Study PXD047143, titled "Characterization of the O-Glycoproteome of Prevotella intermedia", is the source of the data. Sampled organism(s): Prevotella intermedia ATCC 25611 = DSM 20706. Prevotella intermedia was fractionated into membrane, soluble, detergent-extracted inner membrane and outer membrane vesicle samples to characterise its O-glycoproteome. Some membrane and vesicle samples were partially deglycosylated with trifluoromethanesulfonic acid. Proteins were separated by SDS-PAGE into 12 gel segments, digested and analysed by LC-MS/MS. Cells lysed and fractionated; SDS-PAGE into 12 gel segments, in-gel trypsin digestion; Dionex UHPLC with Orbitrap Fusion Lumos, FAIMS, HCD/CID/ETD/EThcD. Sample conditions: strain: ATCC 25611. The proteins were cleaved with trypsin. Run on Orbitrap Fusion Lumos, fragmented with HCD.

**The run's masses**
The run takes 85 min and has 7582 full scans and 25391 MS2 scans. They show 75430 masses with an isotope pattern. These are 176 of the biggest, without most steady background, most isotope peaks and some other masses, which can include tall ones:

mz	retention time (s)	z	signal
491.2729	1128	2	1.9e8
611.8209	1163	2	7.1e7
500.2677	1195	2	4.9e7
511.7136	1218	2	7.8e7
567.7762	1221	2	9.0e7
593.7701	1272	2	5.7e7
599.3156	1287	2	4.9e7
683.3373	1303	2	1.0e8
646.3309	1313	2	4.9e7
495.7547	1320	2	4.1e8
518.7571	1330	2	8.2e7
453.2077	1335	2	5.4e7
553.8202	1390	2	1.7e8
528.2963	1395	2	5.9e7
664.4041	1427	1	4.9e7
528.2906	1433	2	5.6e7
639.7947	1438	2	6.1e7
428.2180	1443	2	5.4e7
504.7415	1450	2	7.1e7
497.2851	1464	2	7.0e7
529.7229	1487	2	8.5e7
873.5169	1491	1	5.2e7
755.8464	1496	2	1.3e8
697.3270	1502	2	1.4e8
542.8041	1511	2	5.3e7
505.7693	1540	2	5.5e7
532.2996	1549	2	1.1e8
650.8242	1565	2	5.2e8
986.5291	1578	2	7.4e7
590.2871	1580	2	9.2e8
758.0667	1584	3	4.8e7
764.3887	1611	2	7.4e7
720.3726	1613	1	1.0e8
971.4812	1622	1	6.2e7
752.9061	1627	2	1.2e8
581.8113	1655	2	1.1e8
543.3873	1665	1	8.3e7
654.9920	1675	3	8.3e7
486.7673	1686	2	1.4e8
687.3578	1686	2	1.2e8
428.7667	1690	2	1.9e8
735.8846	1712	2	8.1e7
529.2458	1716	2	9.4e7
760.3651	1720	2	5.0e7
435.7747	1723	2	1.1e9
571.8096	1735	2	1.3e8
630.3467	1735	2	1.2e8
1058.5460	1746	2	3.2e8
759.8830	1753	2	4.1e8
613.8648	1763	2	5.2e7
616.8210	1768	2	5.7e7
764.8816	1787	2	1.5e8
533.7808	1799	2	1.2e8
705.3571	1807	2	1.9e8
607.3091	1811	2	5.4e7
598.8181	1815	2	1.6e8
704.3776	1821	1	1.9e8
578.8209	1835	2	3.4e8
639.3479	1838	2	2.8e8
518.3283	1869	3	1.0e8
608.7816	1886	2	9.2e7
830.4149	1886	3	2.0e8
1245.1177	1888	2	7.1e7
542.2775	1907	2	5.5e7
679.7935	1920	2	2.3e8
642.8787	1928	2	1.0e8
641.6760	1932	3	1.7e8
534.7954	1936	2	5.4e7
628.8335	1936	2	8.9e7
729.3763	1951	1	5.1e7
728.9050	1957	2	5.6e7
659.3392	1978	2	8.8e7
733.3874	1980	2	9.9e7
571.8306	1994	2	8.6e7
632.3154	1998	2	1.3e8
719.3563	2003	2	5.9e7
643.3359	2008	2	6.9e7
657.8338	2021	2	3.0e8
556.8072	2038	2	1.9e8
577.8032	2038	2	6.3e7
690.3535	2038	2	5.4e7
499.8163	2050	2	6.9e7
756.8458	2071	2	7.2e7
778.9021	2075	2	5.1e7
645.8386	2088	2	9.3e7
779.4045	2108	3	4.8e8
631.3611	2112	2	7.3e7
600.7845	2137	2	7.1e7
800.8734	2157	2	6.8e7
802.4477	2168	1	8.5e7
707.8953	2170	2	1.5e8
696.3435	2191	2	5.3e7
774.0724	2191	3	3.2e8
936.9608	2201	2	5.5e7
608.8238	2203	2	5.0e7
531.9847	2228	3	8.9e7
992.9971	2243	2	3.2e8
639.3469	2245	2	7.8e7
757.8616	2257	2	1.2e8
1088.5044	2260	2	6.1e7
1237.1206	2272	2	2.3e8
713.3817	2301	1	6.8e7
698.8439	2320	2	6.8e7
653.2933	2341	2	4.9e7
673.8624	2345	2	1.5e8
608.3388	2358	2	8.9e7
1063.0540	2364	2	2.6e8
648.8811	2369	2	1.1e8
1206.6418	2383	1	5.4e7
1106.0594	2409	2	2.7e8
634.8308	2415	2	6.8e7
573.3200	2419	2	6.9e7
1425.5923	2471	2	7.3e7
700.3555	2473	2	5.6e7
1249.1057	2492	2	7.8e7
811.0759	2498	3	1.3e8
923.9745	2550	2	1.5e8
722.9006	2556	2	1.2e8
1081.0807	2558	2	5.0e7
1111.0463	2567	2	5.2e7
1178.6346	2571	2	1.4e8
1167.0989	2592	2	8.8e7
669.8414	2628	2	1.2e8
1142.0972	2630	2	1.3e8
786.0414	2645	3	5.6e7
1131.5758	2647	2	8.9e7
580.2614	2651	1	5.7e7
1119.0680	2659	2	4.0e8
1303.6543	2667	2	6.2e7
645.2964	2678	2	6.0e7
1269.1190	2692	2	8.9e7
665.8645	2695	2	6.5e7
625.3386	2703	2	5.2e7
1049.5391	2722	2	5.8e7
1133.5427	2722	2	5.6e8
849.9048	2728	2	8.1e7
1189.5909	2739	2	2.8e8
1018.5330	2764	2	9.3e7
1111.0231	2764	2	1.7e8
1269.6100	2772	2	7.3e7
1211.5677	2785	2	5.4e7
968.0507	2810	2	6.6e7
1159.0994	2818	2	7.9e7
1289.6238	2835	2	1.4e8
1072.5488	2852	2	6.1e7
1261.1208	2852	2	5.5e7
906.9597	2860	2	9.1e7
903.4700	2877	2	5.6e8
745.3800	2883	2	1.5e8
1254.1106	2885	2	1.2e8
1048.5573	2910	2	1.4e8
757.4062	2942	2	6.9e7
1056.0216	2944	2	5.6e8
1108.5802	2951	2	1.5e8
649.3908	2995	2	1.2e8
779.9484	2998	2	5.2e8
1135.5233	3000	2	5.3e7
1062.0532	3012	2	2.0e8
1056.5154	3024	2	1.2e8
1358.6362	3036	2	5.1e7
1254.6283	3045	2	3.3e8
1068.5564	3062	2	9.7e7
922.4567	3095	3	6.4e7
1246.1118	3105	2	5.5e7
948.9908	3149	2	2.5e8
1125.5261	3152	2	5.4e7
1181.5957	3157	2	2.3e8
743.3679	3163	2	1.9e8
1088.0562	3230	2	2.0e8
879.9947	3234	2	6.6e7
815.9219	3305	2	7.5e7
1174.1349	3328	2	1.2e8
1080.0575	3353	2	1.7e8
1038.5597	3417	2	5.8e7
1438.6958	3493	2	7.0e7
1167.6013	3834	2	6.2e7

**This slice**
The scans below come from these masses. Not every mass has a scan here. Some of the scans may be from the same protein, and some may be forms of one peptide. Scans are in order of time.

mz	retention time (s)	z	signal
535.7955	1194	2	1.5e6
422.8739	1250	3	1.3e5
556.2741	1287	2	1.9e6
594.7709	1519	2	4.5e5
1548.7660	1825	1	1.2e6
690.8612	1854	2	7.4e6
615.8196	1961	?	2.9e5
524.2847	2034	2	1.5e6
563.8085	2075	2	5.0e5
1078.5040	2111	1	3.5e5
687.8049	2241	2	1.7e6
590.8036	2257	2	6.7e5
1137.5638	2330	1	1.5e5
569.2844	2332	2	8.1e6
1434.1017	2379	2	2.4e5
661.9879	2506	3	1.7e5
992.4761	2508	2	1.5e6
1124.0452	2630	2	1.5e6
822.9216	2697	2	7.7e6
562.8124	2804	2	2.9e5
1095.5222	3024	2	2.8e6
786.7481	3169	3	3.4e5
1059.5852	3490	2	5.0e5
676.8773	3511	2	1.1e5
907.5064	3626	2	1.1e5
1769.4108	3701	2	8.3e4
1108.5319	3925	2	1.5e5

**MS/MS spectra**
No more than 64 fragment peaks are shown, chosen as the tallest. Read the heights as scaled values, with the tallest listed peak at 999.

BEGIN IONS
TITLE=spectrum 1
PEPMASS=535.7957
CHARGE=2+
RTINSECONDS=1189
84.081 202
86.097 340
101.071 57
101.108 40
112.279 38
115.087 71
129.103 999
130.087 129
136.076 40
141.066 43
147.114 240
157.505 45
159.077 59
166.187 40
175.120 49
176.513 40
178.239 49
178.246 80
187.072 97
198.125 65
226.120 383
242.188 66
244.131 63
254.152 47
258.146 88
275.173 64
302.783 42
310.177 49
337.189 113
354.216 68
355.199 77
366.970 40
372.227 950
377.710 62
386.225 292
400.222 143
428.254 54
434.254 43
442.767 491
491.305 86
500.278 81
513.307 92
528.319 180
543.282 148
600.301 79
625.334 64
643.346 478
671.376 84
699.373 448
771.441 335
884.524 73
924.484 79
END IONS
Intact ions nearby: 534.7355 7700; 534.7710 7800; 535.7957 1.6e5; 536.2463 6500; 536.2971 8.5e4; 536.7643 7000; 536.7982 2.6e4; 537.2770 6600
Matches:
* ADIKDGVPQK, secure, 99%
Assignments:
imm K-NH3 84.081
imm L/I 86.097
imm Q 101.071
imm K 101.108
y1-H2O 129.103
y1-NH3 130.087
y1 147.114
a2 159.077
b2 187.072
internal-PQ-CO 198.125
internal-PQ 226.120
internal-IK 242.188
internal-KD 244.131
internal-GVP 254.152
y2-NH3 258.146
y2 275.173
y3-H2O 354.216
y3-NH3 355.199
y3 372.227
y7-NH3^2+ 377.710
y7^2+ 386.225
internal-KDGV 400.222
b4 428.254
y8-NH3^2+ 434.254
y8^2+ 442.767
y9^2+ 500.278
y5 528.319
b5 543.282
b6 600.301
y6-H2O 625.334
y6 643.346
a7 671.376
b7 699.373
y7 771.441
y8 884.524
b9 924.484

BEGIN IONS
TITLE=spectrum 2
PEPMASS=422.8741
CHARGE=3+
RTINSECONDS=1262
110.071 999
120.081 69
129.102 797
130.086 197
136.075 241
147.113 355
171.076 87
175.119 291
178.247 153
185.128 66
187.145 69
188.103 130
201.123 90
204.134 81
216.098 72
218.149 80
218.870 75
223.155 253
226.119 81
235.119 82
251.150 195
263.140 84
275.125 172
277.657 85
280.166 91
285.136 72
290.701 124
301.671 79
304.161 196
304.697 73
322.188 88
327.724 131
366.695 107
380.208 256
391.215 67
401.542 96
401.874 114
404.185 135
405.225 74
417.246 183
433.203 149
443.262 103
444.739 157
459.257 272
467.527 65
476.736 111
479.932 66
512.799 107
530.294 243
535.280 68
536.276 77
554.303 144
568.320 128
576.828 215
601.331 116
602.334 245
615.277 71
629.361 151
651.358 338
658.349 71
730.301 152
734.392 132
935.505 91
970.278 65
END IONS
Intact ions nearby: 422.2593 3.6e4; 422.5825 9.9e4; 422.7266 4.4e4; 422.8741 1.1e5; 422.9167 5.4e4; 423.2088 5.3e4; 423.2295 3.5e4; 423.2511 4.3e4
Matches:
* HLAM[Oxidation]M[Oxidation]PHLER, secure, 99%
Assignments:
imm H 110.071
y1 175.119
a2 223.155
b2 251.150
y4^2+ 277.657
y2 304.161
b3 322.188
p-CH4SO^3+ 401.542
p-CH4SO^3+ isotope 401.874
b4-CH4SO 405.225
y3 417.246
y4 554.303
y5 651.358
y6-CH4SO 734.392

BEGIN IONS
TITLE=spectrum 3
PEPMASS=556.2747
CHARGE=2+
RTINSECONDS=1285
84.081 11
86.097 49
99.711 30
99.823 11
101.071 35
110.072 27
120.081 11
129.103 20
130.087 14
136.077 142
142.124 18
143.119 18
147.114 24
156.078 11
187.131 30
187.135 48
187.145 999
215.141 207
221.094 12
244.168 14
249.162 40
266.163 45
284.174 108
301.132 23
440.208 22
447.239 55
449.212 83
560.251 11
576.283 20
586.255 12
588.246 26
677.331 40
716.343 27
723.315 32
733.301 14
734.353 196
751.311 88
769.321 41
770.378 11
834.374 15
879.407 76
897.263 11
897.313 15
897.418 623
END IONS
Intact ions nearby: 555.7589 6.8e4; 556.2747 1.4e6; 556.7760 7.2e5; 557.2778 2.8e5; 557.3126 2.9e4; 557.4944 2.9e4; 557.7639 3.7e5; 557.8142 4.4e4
Matches:
* TIYGTEYHK, secure, 99%
Assignments:
imm K-NH3 84.081
imm L/I 86.097
imm H 110.072
y1-H2O 129.103
y1-NH3 130.087
imm Y 136.077
y1 147.114
a2 187.145
b2 215.141
internal-YG 221.094
y2-H2O 266.163
y2 284.174
internal-YH 301.132
y7-H2O^2+ 440.208
y3 447.239
y7^2+ 449.212
y4 576.283
y5 677.331
y6-H2O 716.343
y6 734.353
y7-H2O 879.407
y7 897.418

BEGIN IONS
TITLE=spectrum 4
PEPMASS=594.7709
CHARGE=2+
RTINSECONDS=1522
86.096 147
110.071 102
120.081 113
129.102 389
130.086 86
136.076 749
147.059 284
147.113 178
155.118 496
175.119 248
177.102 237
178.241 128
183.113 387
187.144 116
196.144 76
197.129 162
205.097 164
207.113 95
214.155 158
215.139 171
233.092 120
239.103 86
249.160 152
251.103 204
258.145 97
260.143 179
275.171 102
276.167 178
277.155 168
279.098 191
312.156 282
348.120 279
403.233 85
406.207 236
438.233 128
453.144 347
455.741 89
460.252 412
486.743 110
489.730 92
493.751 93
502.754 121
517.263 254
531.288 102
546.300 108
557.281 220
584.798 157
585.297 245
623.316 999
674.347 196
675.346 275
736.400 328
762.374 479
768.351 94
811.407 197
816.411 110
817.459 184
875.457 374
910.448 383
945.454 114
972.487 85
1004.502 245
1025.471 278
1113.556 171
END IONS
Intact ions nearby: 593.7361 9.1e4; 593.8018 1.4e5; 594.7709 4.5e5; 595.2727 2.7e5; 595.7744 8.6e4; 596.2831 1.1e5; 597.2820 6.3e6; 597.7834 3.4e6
Matches:
* YDC[Propionamide]IYGGAQK, probable, 90%
Assignments:
imm L/I 86.096
y1-H2O 129.102
y1-NH3 130.086
imm Y 136.076
y1 147.113
a2 251.103
y2-NH3 258.145
y2 275.171
b2 279.098
y4 403.233
b3 453.144
y5 460.252
y6 623.316
y7 736.400
y8 910.448
y9 1025.471

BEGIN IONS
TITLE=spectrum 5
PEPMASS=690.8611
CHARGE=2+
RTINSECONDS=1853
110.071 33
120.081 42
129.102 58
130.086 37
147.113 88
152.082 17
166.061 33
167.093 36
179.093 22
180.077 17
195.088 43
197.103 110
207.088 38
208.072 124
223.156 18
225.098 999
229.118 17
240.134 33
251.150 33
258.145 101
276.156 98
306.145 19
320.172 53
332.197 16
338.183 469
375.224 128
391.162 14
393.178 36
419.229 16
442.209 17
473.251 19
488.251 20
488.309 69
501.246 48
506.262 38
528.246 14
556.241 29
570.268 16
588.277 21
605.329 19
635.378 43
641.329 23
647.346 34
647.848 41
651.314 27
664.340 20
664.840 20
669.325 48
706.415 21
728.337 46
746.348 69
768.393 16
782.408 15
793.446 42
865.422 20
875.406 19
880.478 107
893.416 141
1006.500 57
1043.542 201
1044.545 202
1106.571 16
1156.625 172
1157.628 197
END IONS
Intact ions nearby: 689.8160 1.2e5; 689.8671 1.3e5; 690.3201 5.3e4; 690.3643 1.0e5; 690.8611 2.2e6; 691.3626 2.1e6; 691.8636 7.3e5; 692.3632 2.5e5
Matches:
* SHLYSSAFIVEK, secure, 99%
Assignments:
imm H 110.071
imm F 120.081
y1-H2O 129.102
y1-NH3 130.086
y1 147.113
a2 197.103
b2-H2O 207.088
internal-HL-CO 223.156
b2 225.098
internal-VE 229.118
internal-HL 251.150
y2-H2O 258.145
y2 276.156
internal-SAF 306.145
b3-H2O 320.172
internal-AFI 332.197
b3 338.183
y3 375.224
internal-SSAF 393.178
internal-SAFI 419.229
a4 473.251
y4 488.309
b4 501.246
b5-H2O 570.268
b5 588.277
y5 635.378
y11^2+ 647.346
y11^2+ isotope 647.848
y6 706.415
b7-H2O 728.337
b7 746.348
y7 793.446
a8 865.422
b8-H2O 875.406
y8 880.478
b8 893.416
b9 1006.500
y9 1043.542
y9 isotope 1044.545
y10 1156.625
y10 isotope 1157.628

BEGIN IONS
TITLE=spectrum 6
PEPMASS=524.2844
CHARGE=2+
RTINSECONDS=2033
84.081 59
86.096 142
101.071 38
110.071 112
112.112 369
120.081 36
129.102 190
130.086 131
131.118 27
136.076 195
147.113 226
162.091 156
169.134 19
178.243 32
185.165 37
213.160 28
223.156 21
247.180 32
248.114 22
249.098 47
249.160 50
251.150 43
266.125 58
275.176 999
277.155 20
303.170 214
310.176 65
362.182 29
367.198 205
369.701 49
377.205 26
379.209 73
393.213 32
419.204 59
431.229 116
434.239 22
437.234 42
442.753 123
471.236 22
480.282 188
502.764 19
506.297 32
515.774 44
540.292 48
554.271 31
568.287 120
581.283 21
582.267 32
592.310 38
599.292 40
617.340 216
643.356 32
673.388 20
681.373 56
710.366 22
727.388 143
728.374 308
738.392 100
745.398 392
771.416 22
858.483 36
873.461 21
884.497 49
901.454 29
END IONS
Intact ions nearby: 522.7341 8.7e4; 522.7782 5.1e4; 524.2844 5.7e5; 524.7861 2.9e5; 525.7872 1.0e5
Matches:
* KYNFKGYK, favoured, 65%
* YKNFKGYK, outside chance, 20%
Assignments for the first candidate:
imm K-NH3 84.081
imm F 120.081
y1-H2O 129.102
y1-NH3 130.086
imm Y 136.076
y1 147.113
y2 310.176
y3 367.198
b6^2+ 369.701
p-NH3^2+ 515.774
b5 681.373
b6 738.392
a7 873.461
b7 901.454

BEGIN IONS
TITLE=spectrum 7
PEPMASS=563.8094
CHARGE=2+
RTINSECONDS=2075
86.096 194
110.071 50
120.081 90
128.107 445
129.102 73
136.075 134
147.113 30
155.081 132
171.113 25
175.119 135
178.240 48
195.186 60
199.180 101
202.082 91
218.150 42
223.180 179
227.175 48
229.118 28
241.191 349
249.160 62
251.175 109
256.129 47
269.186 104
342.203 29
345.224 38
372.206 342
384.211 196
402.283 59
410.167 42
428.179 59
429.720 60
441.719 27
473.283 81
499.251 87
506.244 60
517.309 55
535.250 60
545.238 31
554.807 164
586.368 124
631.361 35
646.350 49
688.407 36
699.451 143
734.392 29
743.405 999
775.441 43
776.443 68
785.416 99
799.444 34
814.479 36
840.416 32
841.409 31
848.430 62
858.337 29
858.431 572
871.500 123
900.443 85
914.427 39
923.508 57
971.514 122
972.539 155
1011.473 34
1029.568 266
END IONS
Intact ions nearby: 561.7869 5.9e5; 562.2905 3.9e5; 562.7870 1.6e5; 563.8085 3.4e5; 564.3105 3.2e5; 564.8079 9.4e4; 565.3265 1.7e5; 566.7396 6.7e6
Matches:
* PGTGDIIQAVR, probable, 90%
Assignments:
imm L/I 86.096
b2 155.081
y1 175.119
b3 256.129
internal-DII 342.203
y3 345.224
b5-H2O 410.167
b5 428.179
y4 473.283
p-H2O^2+ 554.807
y5 586.368
y6 699.451
y7 814.479
y8 871.500
y9 972.539
y10 1029.568

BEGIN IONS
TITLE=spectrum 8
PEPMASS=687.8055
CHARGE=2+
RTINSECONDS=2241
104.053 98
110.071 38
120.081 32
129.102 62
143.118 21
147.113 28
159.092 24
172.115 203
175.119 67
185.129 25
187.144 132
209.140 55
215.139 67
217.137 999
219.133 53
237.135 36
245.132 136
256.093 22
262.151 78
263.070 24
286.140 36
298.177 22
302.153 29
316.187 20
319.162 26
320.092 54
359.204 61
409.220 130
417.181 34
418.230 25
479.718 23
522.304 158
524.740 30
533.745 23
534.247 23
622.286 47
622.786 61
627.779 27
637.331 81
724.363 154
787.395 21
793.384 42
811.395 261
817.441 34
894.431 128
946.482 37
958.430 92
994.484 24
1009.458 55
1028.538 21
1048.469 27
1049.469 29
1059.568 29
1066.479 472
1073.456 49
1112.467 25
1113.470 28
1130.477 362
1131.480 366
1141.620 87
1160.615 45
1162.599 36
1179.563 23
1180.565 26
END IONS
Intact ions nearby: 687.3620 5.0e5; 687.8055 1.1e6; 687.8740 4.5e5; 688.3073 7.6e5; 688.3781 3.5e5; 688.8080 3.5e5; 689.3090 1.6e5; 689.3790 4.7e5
Matches:
* MIGDM[Oxidation]SSDIFSR, secure, 99%
Assignments:
imm M 104.053
imm F 120.081
y1 175.119
a2 217.137
b2 245.132
y2 262.151
internal-DM[Oxidation] 263.070
internal-IGD 286.140
b3 302.153
internal-GDM[Oxidation] 320.092
y3 409.220
b4 417.181
y8^2+ 479.718
y4 522.304
y11^2+ 622.286
y11^2+ isotope 622.786
y5 637.331
y6 724.363
y7-H2O 793.384
y7 811.395
y8-CH4SO 894.431
y8 958.430
y9-CH4SO 1009.458
y10-CH4SO 1066.479
y9 1073.456
y10-H2O 1112.467
b10 1113.470
y10 1130.477
y10 isotope 1131.480
y11-CH4SO 1179.563
y11-CH4SO isotope 1180.565

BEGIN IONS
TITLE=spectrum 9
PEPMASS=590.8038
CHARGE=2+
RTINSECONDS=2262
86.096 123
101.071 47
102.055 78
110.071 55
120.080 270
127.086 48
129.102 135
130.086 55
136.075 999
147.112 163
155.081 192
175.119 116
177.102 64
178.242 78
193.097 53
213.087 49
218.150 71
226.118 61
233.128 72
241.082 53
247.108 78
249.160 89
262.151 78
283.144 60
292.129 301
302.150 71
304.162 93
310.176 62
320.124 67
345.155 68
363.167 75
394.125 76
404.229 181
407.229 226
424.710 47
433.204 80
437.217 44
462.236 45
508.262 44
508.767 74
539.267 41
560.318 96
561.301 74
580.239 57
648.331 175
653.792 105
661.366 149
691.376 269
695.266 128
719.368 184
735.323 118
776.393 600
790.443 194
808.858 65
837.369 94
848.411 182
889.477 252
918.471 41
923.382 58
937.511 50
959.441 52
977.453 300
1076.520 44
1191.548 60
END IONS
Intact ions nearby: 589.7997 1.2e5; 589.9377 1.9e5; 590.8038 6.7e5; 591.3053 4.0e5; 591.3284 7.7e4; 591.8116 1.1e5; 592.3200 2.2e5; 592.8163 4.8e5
Matches:
* AGYLN[Deamidated]TGVWAK, secure, 99%
Assignments:
imm L/I 86.096
a2 101.071
y1-H2O 129.102
y1-NH3 130.086
imm Y 136.075
y1 147.112
y2 218.150
b3 292.129
y3 404.229
y5 560.318
y6 661.366
y7 776.393
y8 889.477

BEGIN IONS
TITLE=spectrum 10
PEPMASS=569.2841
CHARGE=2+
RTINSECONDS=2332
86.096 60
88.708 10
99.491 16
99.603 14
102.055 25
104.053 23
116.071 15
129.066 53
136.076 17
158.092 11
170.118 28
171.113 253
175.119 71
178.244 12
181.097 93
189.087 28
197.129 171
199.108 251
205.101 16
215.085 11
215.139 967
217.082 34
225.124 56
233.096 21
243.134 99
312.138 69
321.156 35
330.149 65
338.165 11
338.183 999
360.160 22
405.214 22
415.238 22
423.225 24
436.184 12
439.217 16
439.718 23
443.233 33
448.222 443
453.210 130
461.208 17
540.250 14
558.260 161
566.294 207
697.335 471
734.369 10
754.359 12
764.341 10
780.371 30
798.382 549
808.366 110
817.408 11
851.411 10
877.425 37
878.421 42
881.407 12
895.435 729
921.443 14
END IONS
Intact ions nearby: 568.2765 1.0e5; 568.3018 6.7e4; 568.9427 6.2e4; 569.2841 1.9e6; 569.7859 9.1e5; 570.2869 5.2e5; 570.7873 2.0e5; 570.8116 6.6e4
Matches:
* EIPTMLDYR, secure, 99%
Assignments:
imm L/I 86.096
a1 102.055
imm M 104.053
imm Y 136.076
y1-NH3 158.092
internal-PT-CO 171.113
y1 175.119
internal-PT-H2O 181.097
internal-PT 199.108
internal-TM-CO 205.101
internal-TM-H2O 215.085
a2 215.139
b2-H2O 225.124
internal-TM 233.096
b2 243.134
internal-PTM-H2O 312.138
y2-NH3 321.156
internal-PTM 330.149
y2 338.183
internal-MLD 360.160
b4-H2O 423.225
y3-NH3 436.184
y7-H2O^2+ 439.217
internal-IPTM 443.233
y7^2+ 448.222
y3 453.210
internal-TMLD 461.208
internal-PTMLD 558.260
y4 566.294
y5 697.335
y6-H2O 780.371
y6 798.382
y7-H2O 877.425
y7 895.435

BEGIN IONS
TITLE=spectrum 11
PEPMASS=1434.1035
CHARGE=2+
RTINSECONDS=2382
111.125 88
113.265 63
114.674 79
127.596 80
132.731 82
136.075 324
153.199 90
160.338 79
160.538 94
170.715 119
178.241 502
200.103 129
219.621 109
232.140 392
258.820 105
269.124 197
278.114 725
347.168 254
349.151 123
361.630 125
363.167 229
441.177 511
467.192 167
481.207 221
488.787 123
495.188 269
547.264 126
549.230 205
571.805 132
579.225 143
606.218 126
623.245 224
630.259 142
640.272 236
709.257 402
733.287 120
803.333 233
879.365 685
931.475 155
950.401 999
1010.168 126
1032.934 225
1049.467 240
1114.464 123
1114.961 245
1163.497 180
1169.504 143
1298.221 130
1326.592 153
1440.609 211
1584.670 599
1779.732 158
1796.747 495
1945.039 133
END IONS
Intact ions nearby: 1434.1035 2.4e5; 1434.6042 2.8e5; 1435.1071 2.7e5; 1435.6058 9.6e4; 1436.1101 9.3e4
Matches:
* YNYAQYPGNPN[Deamidated]GSNYNVAGIC[Carbamidomethyl]SDDGR, secure, 98%
Assignments:
imm Y 136.075
internal-AQ 200.103
y2 232.140
internal-PGN 269.124
b2 278.114
y3 347.168
internal-NYA 349.151
internal-YAQ 363.167
b3 441.177
internal-PGNPN[Deamidated] 481.207
b4-NH3 495.188
y5 549.230
b5-NH3 623.245
b5 640.272
y6 709.257
b6 803.333
y8 879.365
y9 950.401
y20^2+ 1032.934
y10 1049.467
y21^2+ 1114.464
y21^2+ isotope 1114.961
y11 1163.497
y22-H2O^2+ 1169.504
y13 1440.609
y15 1584.670
y17-NH3 1779.732
y17 1796.747

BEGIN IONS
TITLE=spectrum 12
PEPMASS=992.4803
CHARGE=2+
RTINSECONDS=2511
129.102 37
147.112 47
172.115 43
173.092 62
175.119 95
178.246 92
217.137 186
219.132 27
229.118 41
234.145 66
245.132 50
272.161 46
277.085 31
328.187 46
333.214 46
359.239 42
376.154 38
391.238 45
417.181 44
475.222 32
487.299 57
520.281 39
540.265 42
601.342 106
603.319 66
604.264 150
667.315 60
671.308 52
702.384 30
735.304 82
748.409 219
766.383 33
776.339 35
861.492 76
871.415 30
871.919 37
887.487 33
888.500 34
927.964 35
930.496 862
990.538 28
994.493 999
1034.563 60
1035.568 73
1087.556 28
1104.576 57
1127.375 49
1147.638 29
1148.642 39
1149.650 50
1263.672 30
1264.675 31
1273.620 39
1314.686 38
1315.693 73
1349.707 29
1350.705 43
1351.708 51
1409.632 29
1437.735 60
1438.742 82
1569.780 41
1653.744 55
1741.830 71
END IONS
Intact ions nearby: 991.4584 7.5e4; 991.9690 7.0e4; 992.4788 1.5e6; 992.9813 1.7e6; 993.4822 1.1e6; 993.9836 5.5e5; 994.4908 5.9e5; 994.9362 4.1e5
Matches:
* MIGDMSSDIFSRPVDVSK, probable, 90%
Assignments:
y1-H2O 129.102
y1 147.112
a2 217.137
y2 234.145
b2 245.132
y3 333.214
b4 417.181
y8 887.487
y9 1034.563
y9 isotope 1035.568
y10 1147.638
y10 isotope 1148.642
y10 2nd isotope 1149.650
y12 1349.707
y12 isotope 1350.705
y12 2nd isotope 1351.708

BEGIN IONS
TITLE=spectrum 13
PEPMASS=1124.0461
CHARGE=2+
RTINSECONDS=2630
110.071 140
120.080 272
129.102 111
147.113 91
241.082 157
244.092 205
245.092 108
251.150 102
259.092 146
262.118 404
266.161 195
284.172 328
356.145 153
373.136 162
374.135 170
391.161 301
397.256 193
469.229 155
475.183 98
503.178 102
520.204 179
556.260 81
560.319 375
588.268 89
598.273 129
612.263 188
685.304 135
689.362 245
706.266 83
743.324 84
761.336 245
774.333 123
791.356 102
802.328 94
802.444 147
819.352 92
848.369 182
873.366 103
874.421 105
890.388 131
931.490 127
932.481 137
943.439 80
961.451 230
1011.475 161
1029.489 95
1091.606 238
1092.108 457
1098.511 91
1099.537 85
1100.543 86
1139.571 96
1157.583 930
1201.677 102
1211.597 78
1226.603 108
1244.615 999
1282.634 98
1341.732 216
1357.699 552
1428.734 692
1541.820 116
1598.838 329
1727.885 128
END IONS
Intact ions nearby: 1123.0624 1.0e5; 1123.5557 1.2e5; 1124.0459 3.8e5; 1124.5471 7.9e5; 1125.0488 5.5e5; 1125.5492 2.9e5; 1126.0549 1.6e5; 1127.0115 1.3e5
Matches:
* FNEEEGLALSPEEIEYLHK, secure, 99%
Assignments:
imm H 110.071
imm F 120.080
y1-H2O 129.102
y1 147.113
internal-EE-H2O 241.082
internal-NE 244.092
b2-NH3 245.092
internal-LH 251.150
internal-EE 259.092
b2 262.118
y2-H2O 266.161
y2 284.172
internal-PEE 356.145
internal-NEE 373.136
b3-NH3 374.135
b3 391.161
y3 397.256
internal-PEEI 469.229
b4-NH3 503.178
b4 520.204
y4 560.319
internal-PEEIE 598.273
y5 689.362
b6 706.266
internal-PEEIEY 761.336
a7 791.356
b7-NH3 802.328
y6 802.444
b7 819.352
b8-NH3 873.366
b8 890.388
y7 931.490
y9-H2O 1139.571
y9 1157.583
y10-H2O 1226.603
y10 1244.615
y11 1357.699
y12 1428.734
y13 1541.820
y14 1598.838
y15 1727.885

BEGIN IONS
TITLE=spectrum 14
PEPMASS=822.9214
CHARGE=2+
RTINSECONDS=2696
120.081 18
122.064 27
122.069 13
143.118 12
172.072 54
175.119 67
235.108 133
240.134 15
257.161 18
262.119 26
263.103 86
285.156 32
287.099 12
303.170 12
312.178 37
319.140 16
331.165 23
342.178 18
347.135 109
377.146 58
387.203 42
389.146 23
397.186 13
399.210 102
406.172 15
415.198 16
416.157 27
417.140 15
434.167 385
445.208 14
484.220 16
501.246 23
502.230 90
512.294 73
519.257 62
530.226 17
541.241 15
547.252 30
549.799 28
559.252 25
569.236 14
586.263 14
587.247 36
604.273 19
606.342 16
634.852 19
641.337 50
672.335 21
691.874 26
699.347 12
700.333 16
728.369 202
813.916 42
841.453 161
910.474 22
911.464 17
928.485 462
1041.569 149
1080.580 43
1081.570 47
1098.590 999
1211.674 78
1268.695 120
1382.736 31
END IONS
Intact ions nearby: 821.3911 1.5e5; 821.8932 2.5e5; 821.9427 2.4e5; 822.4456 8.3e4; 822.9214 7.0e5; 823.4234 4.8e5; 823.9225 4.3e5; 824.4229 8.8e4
Matches:
* DFNGIGLSLSEISHR, secure, 99%
Assignments:
imm F 120.081
internal-NG 172.072
y1 175.119
a2 235.108
internal-FN 262.119
b2 263.103
internal-NGI 285.156
y2 312.178
internal-FNG 319.140
internal-NGIG 342.178
b3 377.146
y3 399.210
a4 406.172
b4-H2O 416.157
b4-NH3 417.140
b4 434.167
y4 512.294
a5 519.257
b5-NH3 530.226
b5 547.252
y10^2+ 549.799
b6-H2O 586.263
b6-NH3 587.247
b6 604.273
y11^2+ 606.342
y12^2+ 634.852
y5 641.337
y13^2+ 691.874
b7-H2O 699.347
b7-NH3 700.333
y6 728.369
p-H2O^2+ 813.916
y7 841.453
y8-H2O 910.474
y8-NH3 911.464
y8 928.485
y9 1041.569
y10-H2O 1080.580
y10-NH3 1081.570
y10 1098.590
y11 1211.674
y12 1268.695
y13 1382.736

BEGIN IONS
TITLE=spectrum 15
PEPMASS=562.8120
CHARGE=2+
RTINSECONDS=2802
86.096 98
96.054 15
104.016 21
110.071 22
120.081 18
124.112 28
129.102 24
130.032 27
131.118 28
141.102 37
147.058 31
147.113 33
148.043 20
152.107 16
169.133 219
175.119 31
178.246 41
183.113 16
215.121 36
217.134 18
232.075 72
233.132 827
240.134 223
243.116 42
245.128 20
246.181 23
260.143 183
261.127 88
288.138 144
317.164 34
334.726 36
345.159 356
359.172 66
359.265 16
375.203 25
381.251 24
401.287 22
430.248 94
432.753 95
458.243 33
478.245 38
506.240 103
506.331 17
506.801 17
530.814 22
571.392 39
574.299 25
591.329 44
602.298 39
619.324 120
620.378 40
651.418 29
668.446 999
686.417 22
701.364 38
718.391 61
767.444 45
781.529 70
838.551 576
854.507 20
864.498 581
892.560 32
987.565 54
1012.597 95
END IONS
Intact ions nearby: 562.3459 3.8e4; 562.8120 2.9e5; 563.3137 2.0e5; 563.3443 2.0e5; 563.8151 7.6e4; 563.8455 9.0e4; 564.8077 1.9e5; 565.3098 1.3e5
Matches:
* M[Oxidation]IPFNFLVK, secure, 99%
Assignments:
imm L/I 86.096
imm F 120.081
y1-H2O 129.102
y1 147.113
a2 233.132
b2-H2O 243.116
y2 246.181
b2 261.127
internal-PFN 359.172
y3 359.265
internal-NFL 375.203
y7^2+ 432.753
internal-PFNF 506.240
y4 506.331
p-CH4SO^2+ 530.814
internal-PFNFL 619.324
y5 620.378
internal-PFNFLV 718.391
y6 767.444
y7 864.498

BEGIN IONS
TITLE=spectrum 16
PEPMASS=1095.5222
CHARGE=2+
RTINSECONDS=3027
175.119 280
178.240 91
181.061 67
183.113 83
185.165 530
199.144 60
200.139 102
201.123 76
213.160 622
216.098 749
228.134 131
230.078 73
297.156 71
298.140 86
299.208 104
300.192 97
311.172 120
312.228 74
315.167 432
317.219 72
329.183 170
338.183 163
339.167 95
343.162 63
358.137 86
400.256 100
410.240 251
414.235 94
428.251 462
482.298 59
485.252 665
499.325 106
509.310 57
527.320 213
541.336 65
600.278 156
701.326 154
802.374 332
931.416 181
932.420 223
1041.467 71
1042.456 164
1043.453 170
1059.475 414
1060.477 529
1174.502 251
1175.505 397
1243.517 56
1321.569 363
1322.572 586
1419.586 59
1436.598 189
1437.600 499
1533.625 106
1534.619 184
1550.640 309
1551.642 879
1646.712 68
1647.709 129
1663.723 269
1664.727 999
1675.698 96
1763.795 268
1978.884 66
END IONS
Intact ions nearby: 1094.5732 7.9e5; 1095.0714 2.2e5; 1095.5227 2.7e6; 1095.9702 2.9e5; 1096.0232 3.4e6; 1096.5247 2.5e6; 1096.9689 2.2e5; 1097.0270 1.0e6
Matches:
* VLSQVLNDFDQETTDFYR, secure, 99%
Assignments:
y1 175.119
internal-LS-H2O 183.113
a2 185.165
internal-QV-CO 200.139
internal-LS 201.123
b2 213.160
internal-SQ 216.098
internal-QV 228.134
internal-ND 230.078
internal-SQV-H2O 297.156
b3 300.192
internal-LSQ-H2O 311.172
internal-SQV 315.167
internal-LSQ 329.183
y2 338.183
internal-LND 343.162
a4 400.256
b4-H2O 410.240
b4 428.251
y3 485.252
a5 499.325
b5-H2O 509.310
b5 527.320
y4 600.278
y5 701.326
y6 802.374
y7 931.416
y8-H2O 1041.467
y8-NH3 1042.456
y8-NH3 isotope 1043.453
y8 1059.475
y8 isotope 1060.477
y9 1174.502
y10 1321.569
y10 isotope 1322.572
y11 1436.598
y12-NH3 1533.625
y12-NH3 isotope 1534.619
y12 1550.640
y13-NH3 1646.712
y13-NH3 isotope 1647.709
y13 1663.723

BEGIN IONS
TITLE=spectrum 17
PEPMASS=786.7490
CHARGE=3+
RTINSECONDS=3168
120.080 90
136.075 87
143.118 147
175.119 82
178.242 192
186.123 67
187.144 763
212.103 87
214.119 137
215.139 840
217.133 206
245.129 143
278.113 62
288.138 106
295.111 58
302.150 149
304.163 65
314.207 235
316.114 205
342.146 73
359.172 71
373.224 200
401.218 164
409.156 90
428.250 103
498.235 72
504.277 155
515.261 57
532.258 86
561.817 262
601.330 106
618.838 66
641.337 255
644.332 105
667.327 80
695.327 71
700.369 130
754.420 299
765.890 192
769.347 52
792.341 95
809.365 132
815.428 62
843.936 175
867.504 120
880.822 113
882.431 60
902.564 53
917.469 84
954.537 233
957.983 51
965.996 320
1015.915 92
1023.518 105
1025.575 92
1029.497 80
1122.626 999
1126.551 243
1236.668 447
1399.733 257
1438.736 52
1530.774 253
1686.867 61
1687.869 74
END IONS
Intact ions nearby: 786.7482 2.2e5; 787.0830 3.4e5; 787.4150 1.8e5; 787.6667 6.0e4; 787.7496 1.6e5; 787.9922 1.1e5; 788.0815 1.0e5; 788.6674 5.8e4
Matches:
* TLVNPFGVMYNPASILHTVER, secure, 99%
Assignments:
imm F 120.080
imm Y 136.075
y1 175.119
internal-VN-CO 186.123
a2 187.144
internal-NP 212.103
internal-VN 214.119
b2 215.139
internal-PF-CO 217.133
internal-PF 245.129
internal-YN 278.113
internal-GVM 288.138
internal-MY 295.111
internal-PFG 302.150
y2 304.163
b3 314.207
internal-NPF 359.172
internal-PFGV 401.218
internal-MYN 409.156
b4 428.250
y4 504.277
internal-PFGVM 532.258
y10^2+ 561.817
y11^2+ 618.838
y5 641.337
internal-PFGVMY 695.327
y12^2+ 700.369
y6 754.420
y13^2+ 765.890
y14^2+ 815.428
y15^2+ 843.936
y7 867.504
y16^2+ 917.469
y8 954.537
y17^2+ 965.996
y9 1025.575
y10 1122.626
y11 1236.668
y12 1399.733
y13 1530.774
y15 1686.867
y15 isotope 1687.869

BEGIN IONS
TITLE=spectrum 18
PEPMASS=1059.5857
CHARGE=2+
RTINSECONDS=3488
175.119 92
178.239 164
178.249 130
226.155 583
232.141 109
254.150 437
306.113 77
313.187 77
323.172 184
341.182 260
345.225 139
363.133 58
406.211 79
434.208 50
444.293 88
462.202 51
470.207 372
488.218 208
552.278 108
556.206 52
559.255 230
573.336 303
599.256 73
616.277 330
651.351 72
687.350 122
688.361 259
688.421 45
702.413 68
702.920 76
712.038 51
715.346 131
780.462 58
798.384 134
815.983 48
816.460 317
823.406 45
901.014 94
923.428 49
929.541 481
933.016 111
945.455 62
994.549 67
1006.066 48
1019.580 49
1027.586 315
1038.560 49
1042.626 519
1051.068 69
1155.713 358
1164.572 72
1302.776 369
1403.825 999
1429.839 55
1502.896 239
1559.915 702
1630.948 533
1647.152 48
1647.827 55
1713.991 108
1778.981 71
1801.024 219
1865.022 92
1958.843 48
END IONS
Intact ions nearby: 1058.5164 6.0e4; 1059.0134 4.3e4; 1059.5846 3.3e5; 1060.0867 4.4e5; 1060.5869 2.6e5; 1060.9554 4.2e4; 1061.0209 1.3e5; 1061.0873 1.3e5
Matches:
* [Delta:H(2)C(2)]-NLSM[Oxidation]AGVTFIIIKDEVLGR, probable, 90%
Assignments:
y1 175.119
a2 226.155
y2 232.141
b2 254.150
internal-SM[Oxidation]A 306.113
a3 313.187
b3-H2O 323.172
b3 341.182
y3 345.225
internal-SM[Oxidation]AG 363.133
y4 444.293
b4-H2O 470.207
b4 488.218
b6-CH4SO 552.278
b5 559.255
y5 573.336
b6-NH3 599.256
b6 616.277
b7-CH4SO 651.351
a7 687.350
y6 688.361
y12^2+ 702.413
y12^2+ isotope 702.920
b7 715.346
y14^2+ 780.462
b8-H2O 798.384
y15^2+ 815.983
y7 816.460
y17-CH4SO^2+ 901.014
y8 929.541
y17^2+ 933.016
b9-H2O 945.455
p-CH4SO^2+ 1027.586
y9 1042.626
p-NH3^2+ 1051.068
y10 1155.713
y11 1302.776
y12 1403.825
y13 1502.896
y14 1559.915
y15 1630.948
y16-CH4SO 1713.991
y17-CH4SO 1801.024
y17 1865.022

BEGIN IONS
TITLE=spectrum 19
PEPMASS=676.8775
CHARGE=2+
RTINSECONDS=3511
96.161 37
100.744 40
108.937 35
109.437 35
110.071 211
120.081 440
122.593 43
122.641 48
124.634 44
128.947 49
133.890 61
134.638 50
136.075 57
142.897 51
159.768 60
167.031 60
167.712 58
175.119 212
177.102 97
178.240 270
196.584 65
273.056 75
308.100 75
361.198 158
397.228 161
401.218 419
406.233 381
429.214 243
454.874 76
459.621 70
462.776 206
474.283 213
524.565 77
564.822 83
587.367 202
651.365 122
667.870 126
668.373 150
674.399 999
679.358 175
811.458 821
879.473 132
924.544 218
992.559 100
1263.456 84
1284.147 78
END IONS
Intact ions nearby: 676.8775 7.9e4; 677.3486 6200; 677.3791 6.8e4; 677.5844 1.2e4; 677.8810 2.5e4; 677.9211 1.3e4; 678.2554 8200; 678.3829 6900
Matches:
* [Gln->pyro-Glu]-QLGFLHSLLWR, secure, 99%
Assignments:
imm H 110.071
imm F 120.081
y1 175.119
y2 361.198
y6-H2O^2+ 397.228
a4 401.218
y6^2+ 406.233
b4 429.214
y7^2+ 462.776
y3 474.283
y9^2+ 564.822
y4 587.367
a6 651.365
p-H2O^2+ 667.870
p-H2O^2+ isotope 668.373
y5 674.399
b6 679.358
y6 811.458
b8 879.473
y7 924.544
b9 992.559

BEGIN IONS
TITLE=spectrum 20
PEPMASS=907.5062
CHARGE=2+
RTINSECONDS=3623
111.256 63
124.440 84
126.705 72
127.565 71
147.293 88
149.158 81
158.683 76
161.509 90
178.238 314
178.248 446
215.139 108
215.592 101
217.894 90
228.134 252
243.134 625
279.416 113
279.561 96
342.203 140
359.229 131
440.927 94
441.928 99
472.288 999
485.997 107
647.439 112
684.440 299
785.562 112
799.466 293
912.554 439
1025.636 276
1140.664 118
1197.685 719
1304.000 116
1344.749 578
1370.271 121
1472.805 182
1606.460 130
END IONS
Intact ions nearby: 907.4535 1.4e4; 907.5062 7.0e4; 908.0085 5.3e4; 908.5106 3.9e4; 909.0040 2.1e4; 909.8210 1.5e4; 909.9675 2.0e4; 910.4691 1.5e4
Matches:
* LEVQFGDIIDLVPLSR, secure, 99%
Assignments:
a2 215.139
internal-VQ 228.134
b2 243.134
b3 342.203
y4 472.288
y6 684.440
y7 799.466
y8 912.554
y9 1025.636
y10 1140.664
y11 1197.685
y12 1344.749
y13 1472.805

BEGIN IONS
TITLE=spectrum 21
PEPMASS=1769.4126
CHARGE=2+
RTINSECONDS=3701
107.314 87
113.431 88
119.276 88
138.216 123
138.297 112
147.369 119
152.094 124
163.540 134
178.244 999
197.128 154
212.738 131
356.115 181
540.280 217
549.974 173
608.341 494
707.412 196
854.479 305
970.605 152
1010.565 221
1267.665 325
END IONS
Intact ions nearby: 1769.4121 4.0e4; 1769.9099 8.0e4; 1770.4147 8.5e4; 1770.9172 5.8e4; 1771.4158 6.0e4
Matches:
* LPVVNFAAGGVATPADAALM[Oxidation]M[Oxidation]QLGAEGVFVGSGIFK, uncertain, 60%
Assignments:
y6 608.341
y7 707.412
y8 854.479
y10 1010.565
y13 1267.665

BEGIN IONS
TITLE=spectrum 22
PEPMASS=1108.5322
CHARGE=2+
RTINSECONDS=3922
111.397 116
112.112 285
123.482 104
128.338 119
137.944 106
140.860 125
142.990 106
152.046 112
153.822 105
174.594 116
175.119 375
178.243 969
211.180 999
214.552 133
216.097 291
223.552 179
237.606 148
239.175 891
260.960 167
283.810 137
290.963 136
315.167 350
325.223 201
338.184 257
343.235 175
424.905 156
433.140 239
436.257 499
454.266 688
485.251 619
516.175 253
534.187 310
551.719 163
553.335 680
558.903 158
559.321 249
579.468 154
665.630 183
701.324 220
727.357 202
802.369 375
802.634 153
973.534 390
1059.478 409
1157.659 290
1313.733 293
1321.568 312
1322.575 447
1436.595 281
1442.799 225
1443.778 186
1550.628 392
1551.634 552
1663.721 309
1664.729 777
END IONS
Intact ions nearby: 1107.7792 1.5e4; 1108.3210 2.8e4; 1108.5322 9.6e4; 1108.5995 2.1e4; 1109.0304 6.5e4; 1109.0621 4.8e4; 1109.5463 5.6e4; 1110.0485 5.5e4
Relative to scan 16, the neutral mass is about 26.02 Da heavier. The peaks in common include scan 16's y3, y5, y6, y8, y10, y11, y12 and y13. Moved by the same mass: scan 16's b2 to 239.175, b4 to 454.266, b5 to 553.335.
Matches:
* [Delta:H(2)C(2)]-VLSQVLNDFDQETTDFYR, probable, 85%
Assignments:
y1 175.119
a2 211.180
internal-SQ 216.097
b2 239.175
internal-SQV 315.167
y2 338.184
b4-H2O 436.257
b4 454.266
y3 485.251
b5 553.335
y5 701.324
y6 802.369
y8 1059.478
y10 1321.568
y10 isotope 1322.575
y11 1436.595
y12 1550.628
y12 isotope 1551.634
y13 1663.721

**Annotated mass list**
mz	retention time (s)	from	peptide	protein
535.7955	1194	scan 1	ADIKDGVPQK	Glycosyltransferase (A0AAD1BIZ3)
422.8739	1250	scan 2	HLAM[Oxidation]M[Oxidation]PHLER	purL
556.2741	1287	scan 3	TIYGTEYHK	serC
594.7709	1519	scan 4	YDC[Propionamide]IYGGAQK	serC
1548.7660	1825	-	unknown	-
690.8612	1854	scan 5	SHLYSSAFIVEK	Glycosyltransferase (A0AAD1BIZ3)
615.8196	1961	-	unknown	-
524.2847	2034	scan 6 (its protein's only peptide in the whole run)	KYNFKGYK (uncertain)	Uncharacterized protein (A0A2G8I7U0), if the peptide is right (rests on one peptide)
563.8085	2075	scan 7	PGTGDIIQAVR	pdxS
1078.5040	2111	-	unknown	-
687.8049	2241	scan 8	MIGDM[Oxidation]SSDIFSR	serC
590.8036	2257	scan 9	AGYLN[Deamidated]TGVWAK	serC
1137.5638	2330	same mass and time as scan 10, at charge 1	EIPTMLDYR	serC
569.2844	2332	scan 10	EIPTMLDYR	serC
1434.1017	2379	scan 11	YNYAQYPGNPN[Deamidated]GSNYNVAGIC[Carbamidomethyl]SDDGR	purL
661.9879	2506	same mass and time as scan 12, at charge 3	MIGDMSSDIFSRPVDVSK	serC
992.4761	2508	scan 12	MIGDMSSDIFSRPVDVSK	serC
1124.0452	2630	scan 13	FNEEEGLALSPEEIEYLHK	purL
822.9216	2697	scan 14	DFNGIGLSLSEISHR	serC
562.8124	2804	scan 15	M[Oxidation]IPFNFLVK	serC
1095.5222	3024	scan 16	VLSQVLNDFDQETTDFYR	Glycosyltransferase (A0AAD1BIZ3)
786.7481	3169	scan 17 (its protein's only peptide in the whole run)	TLVNPFGVMYNPASILHTVER	GSCFA family protein (A0A2D3LJI6) (rests on one peptide)
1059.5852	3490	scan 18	[Delta:H(2)C(2)]-NLSM[Oxidation]AGVTFIIIKDEVLGR	serC
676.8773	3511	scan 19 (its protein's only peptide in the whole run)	[Gln->pyro-Glu]-QLGFLHSLLWR	AAA family ATPase (A0A3R7XM75) (rests on one peptide)
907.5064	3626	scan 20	LEVQFGDIIDLVPLSR	Glycosyltransferase (A0AAD1BIZ3)
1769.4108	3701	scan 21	LPVVNFAAGGVATPADAALM[Oxidation]M[Oxidation]QLGAEGVFVGSGIFK (uncertain)	pdxS, if the peptide is right
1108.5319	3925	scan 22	[Delta:H(2)C(2)]-VLSQVLNDFDQETTDFYR	Glycosyltransferase (A0AAD1BIZ3)

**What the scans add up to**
- Scans 1, 5, 16, 20 and 22: 4 peptides of Glycosyltransferase (PI172_1417, A0AAD1BIZ3). These scans cover residues 293-310, 328-343 and 376-397 of its 444 residues.
- Scans 2, 11 and 13: 3 peptides of Phosphoribosylformylglycinamidine synthase (purL, A0A2G8IAN7). These scans cover residues 125-143 and 1177-1212 of its 1250 residues.
- Scans 3, 4, 8, 9, 10, 12, 14, 15 and 18: 9 peptides of Phosphoserine aminotransferase (serC, A0A2D3L5L3). These scans cover residues 27-41, 81-89, 91-101, 147-155, 163-209 and 213-221 of its 356 residues.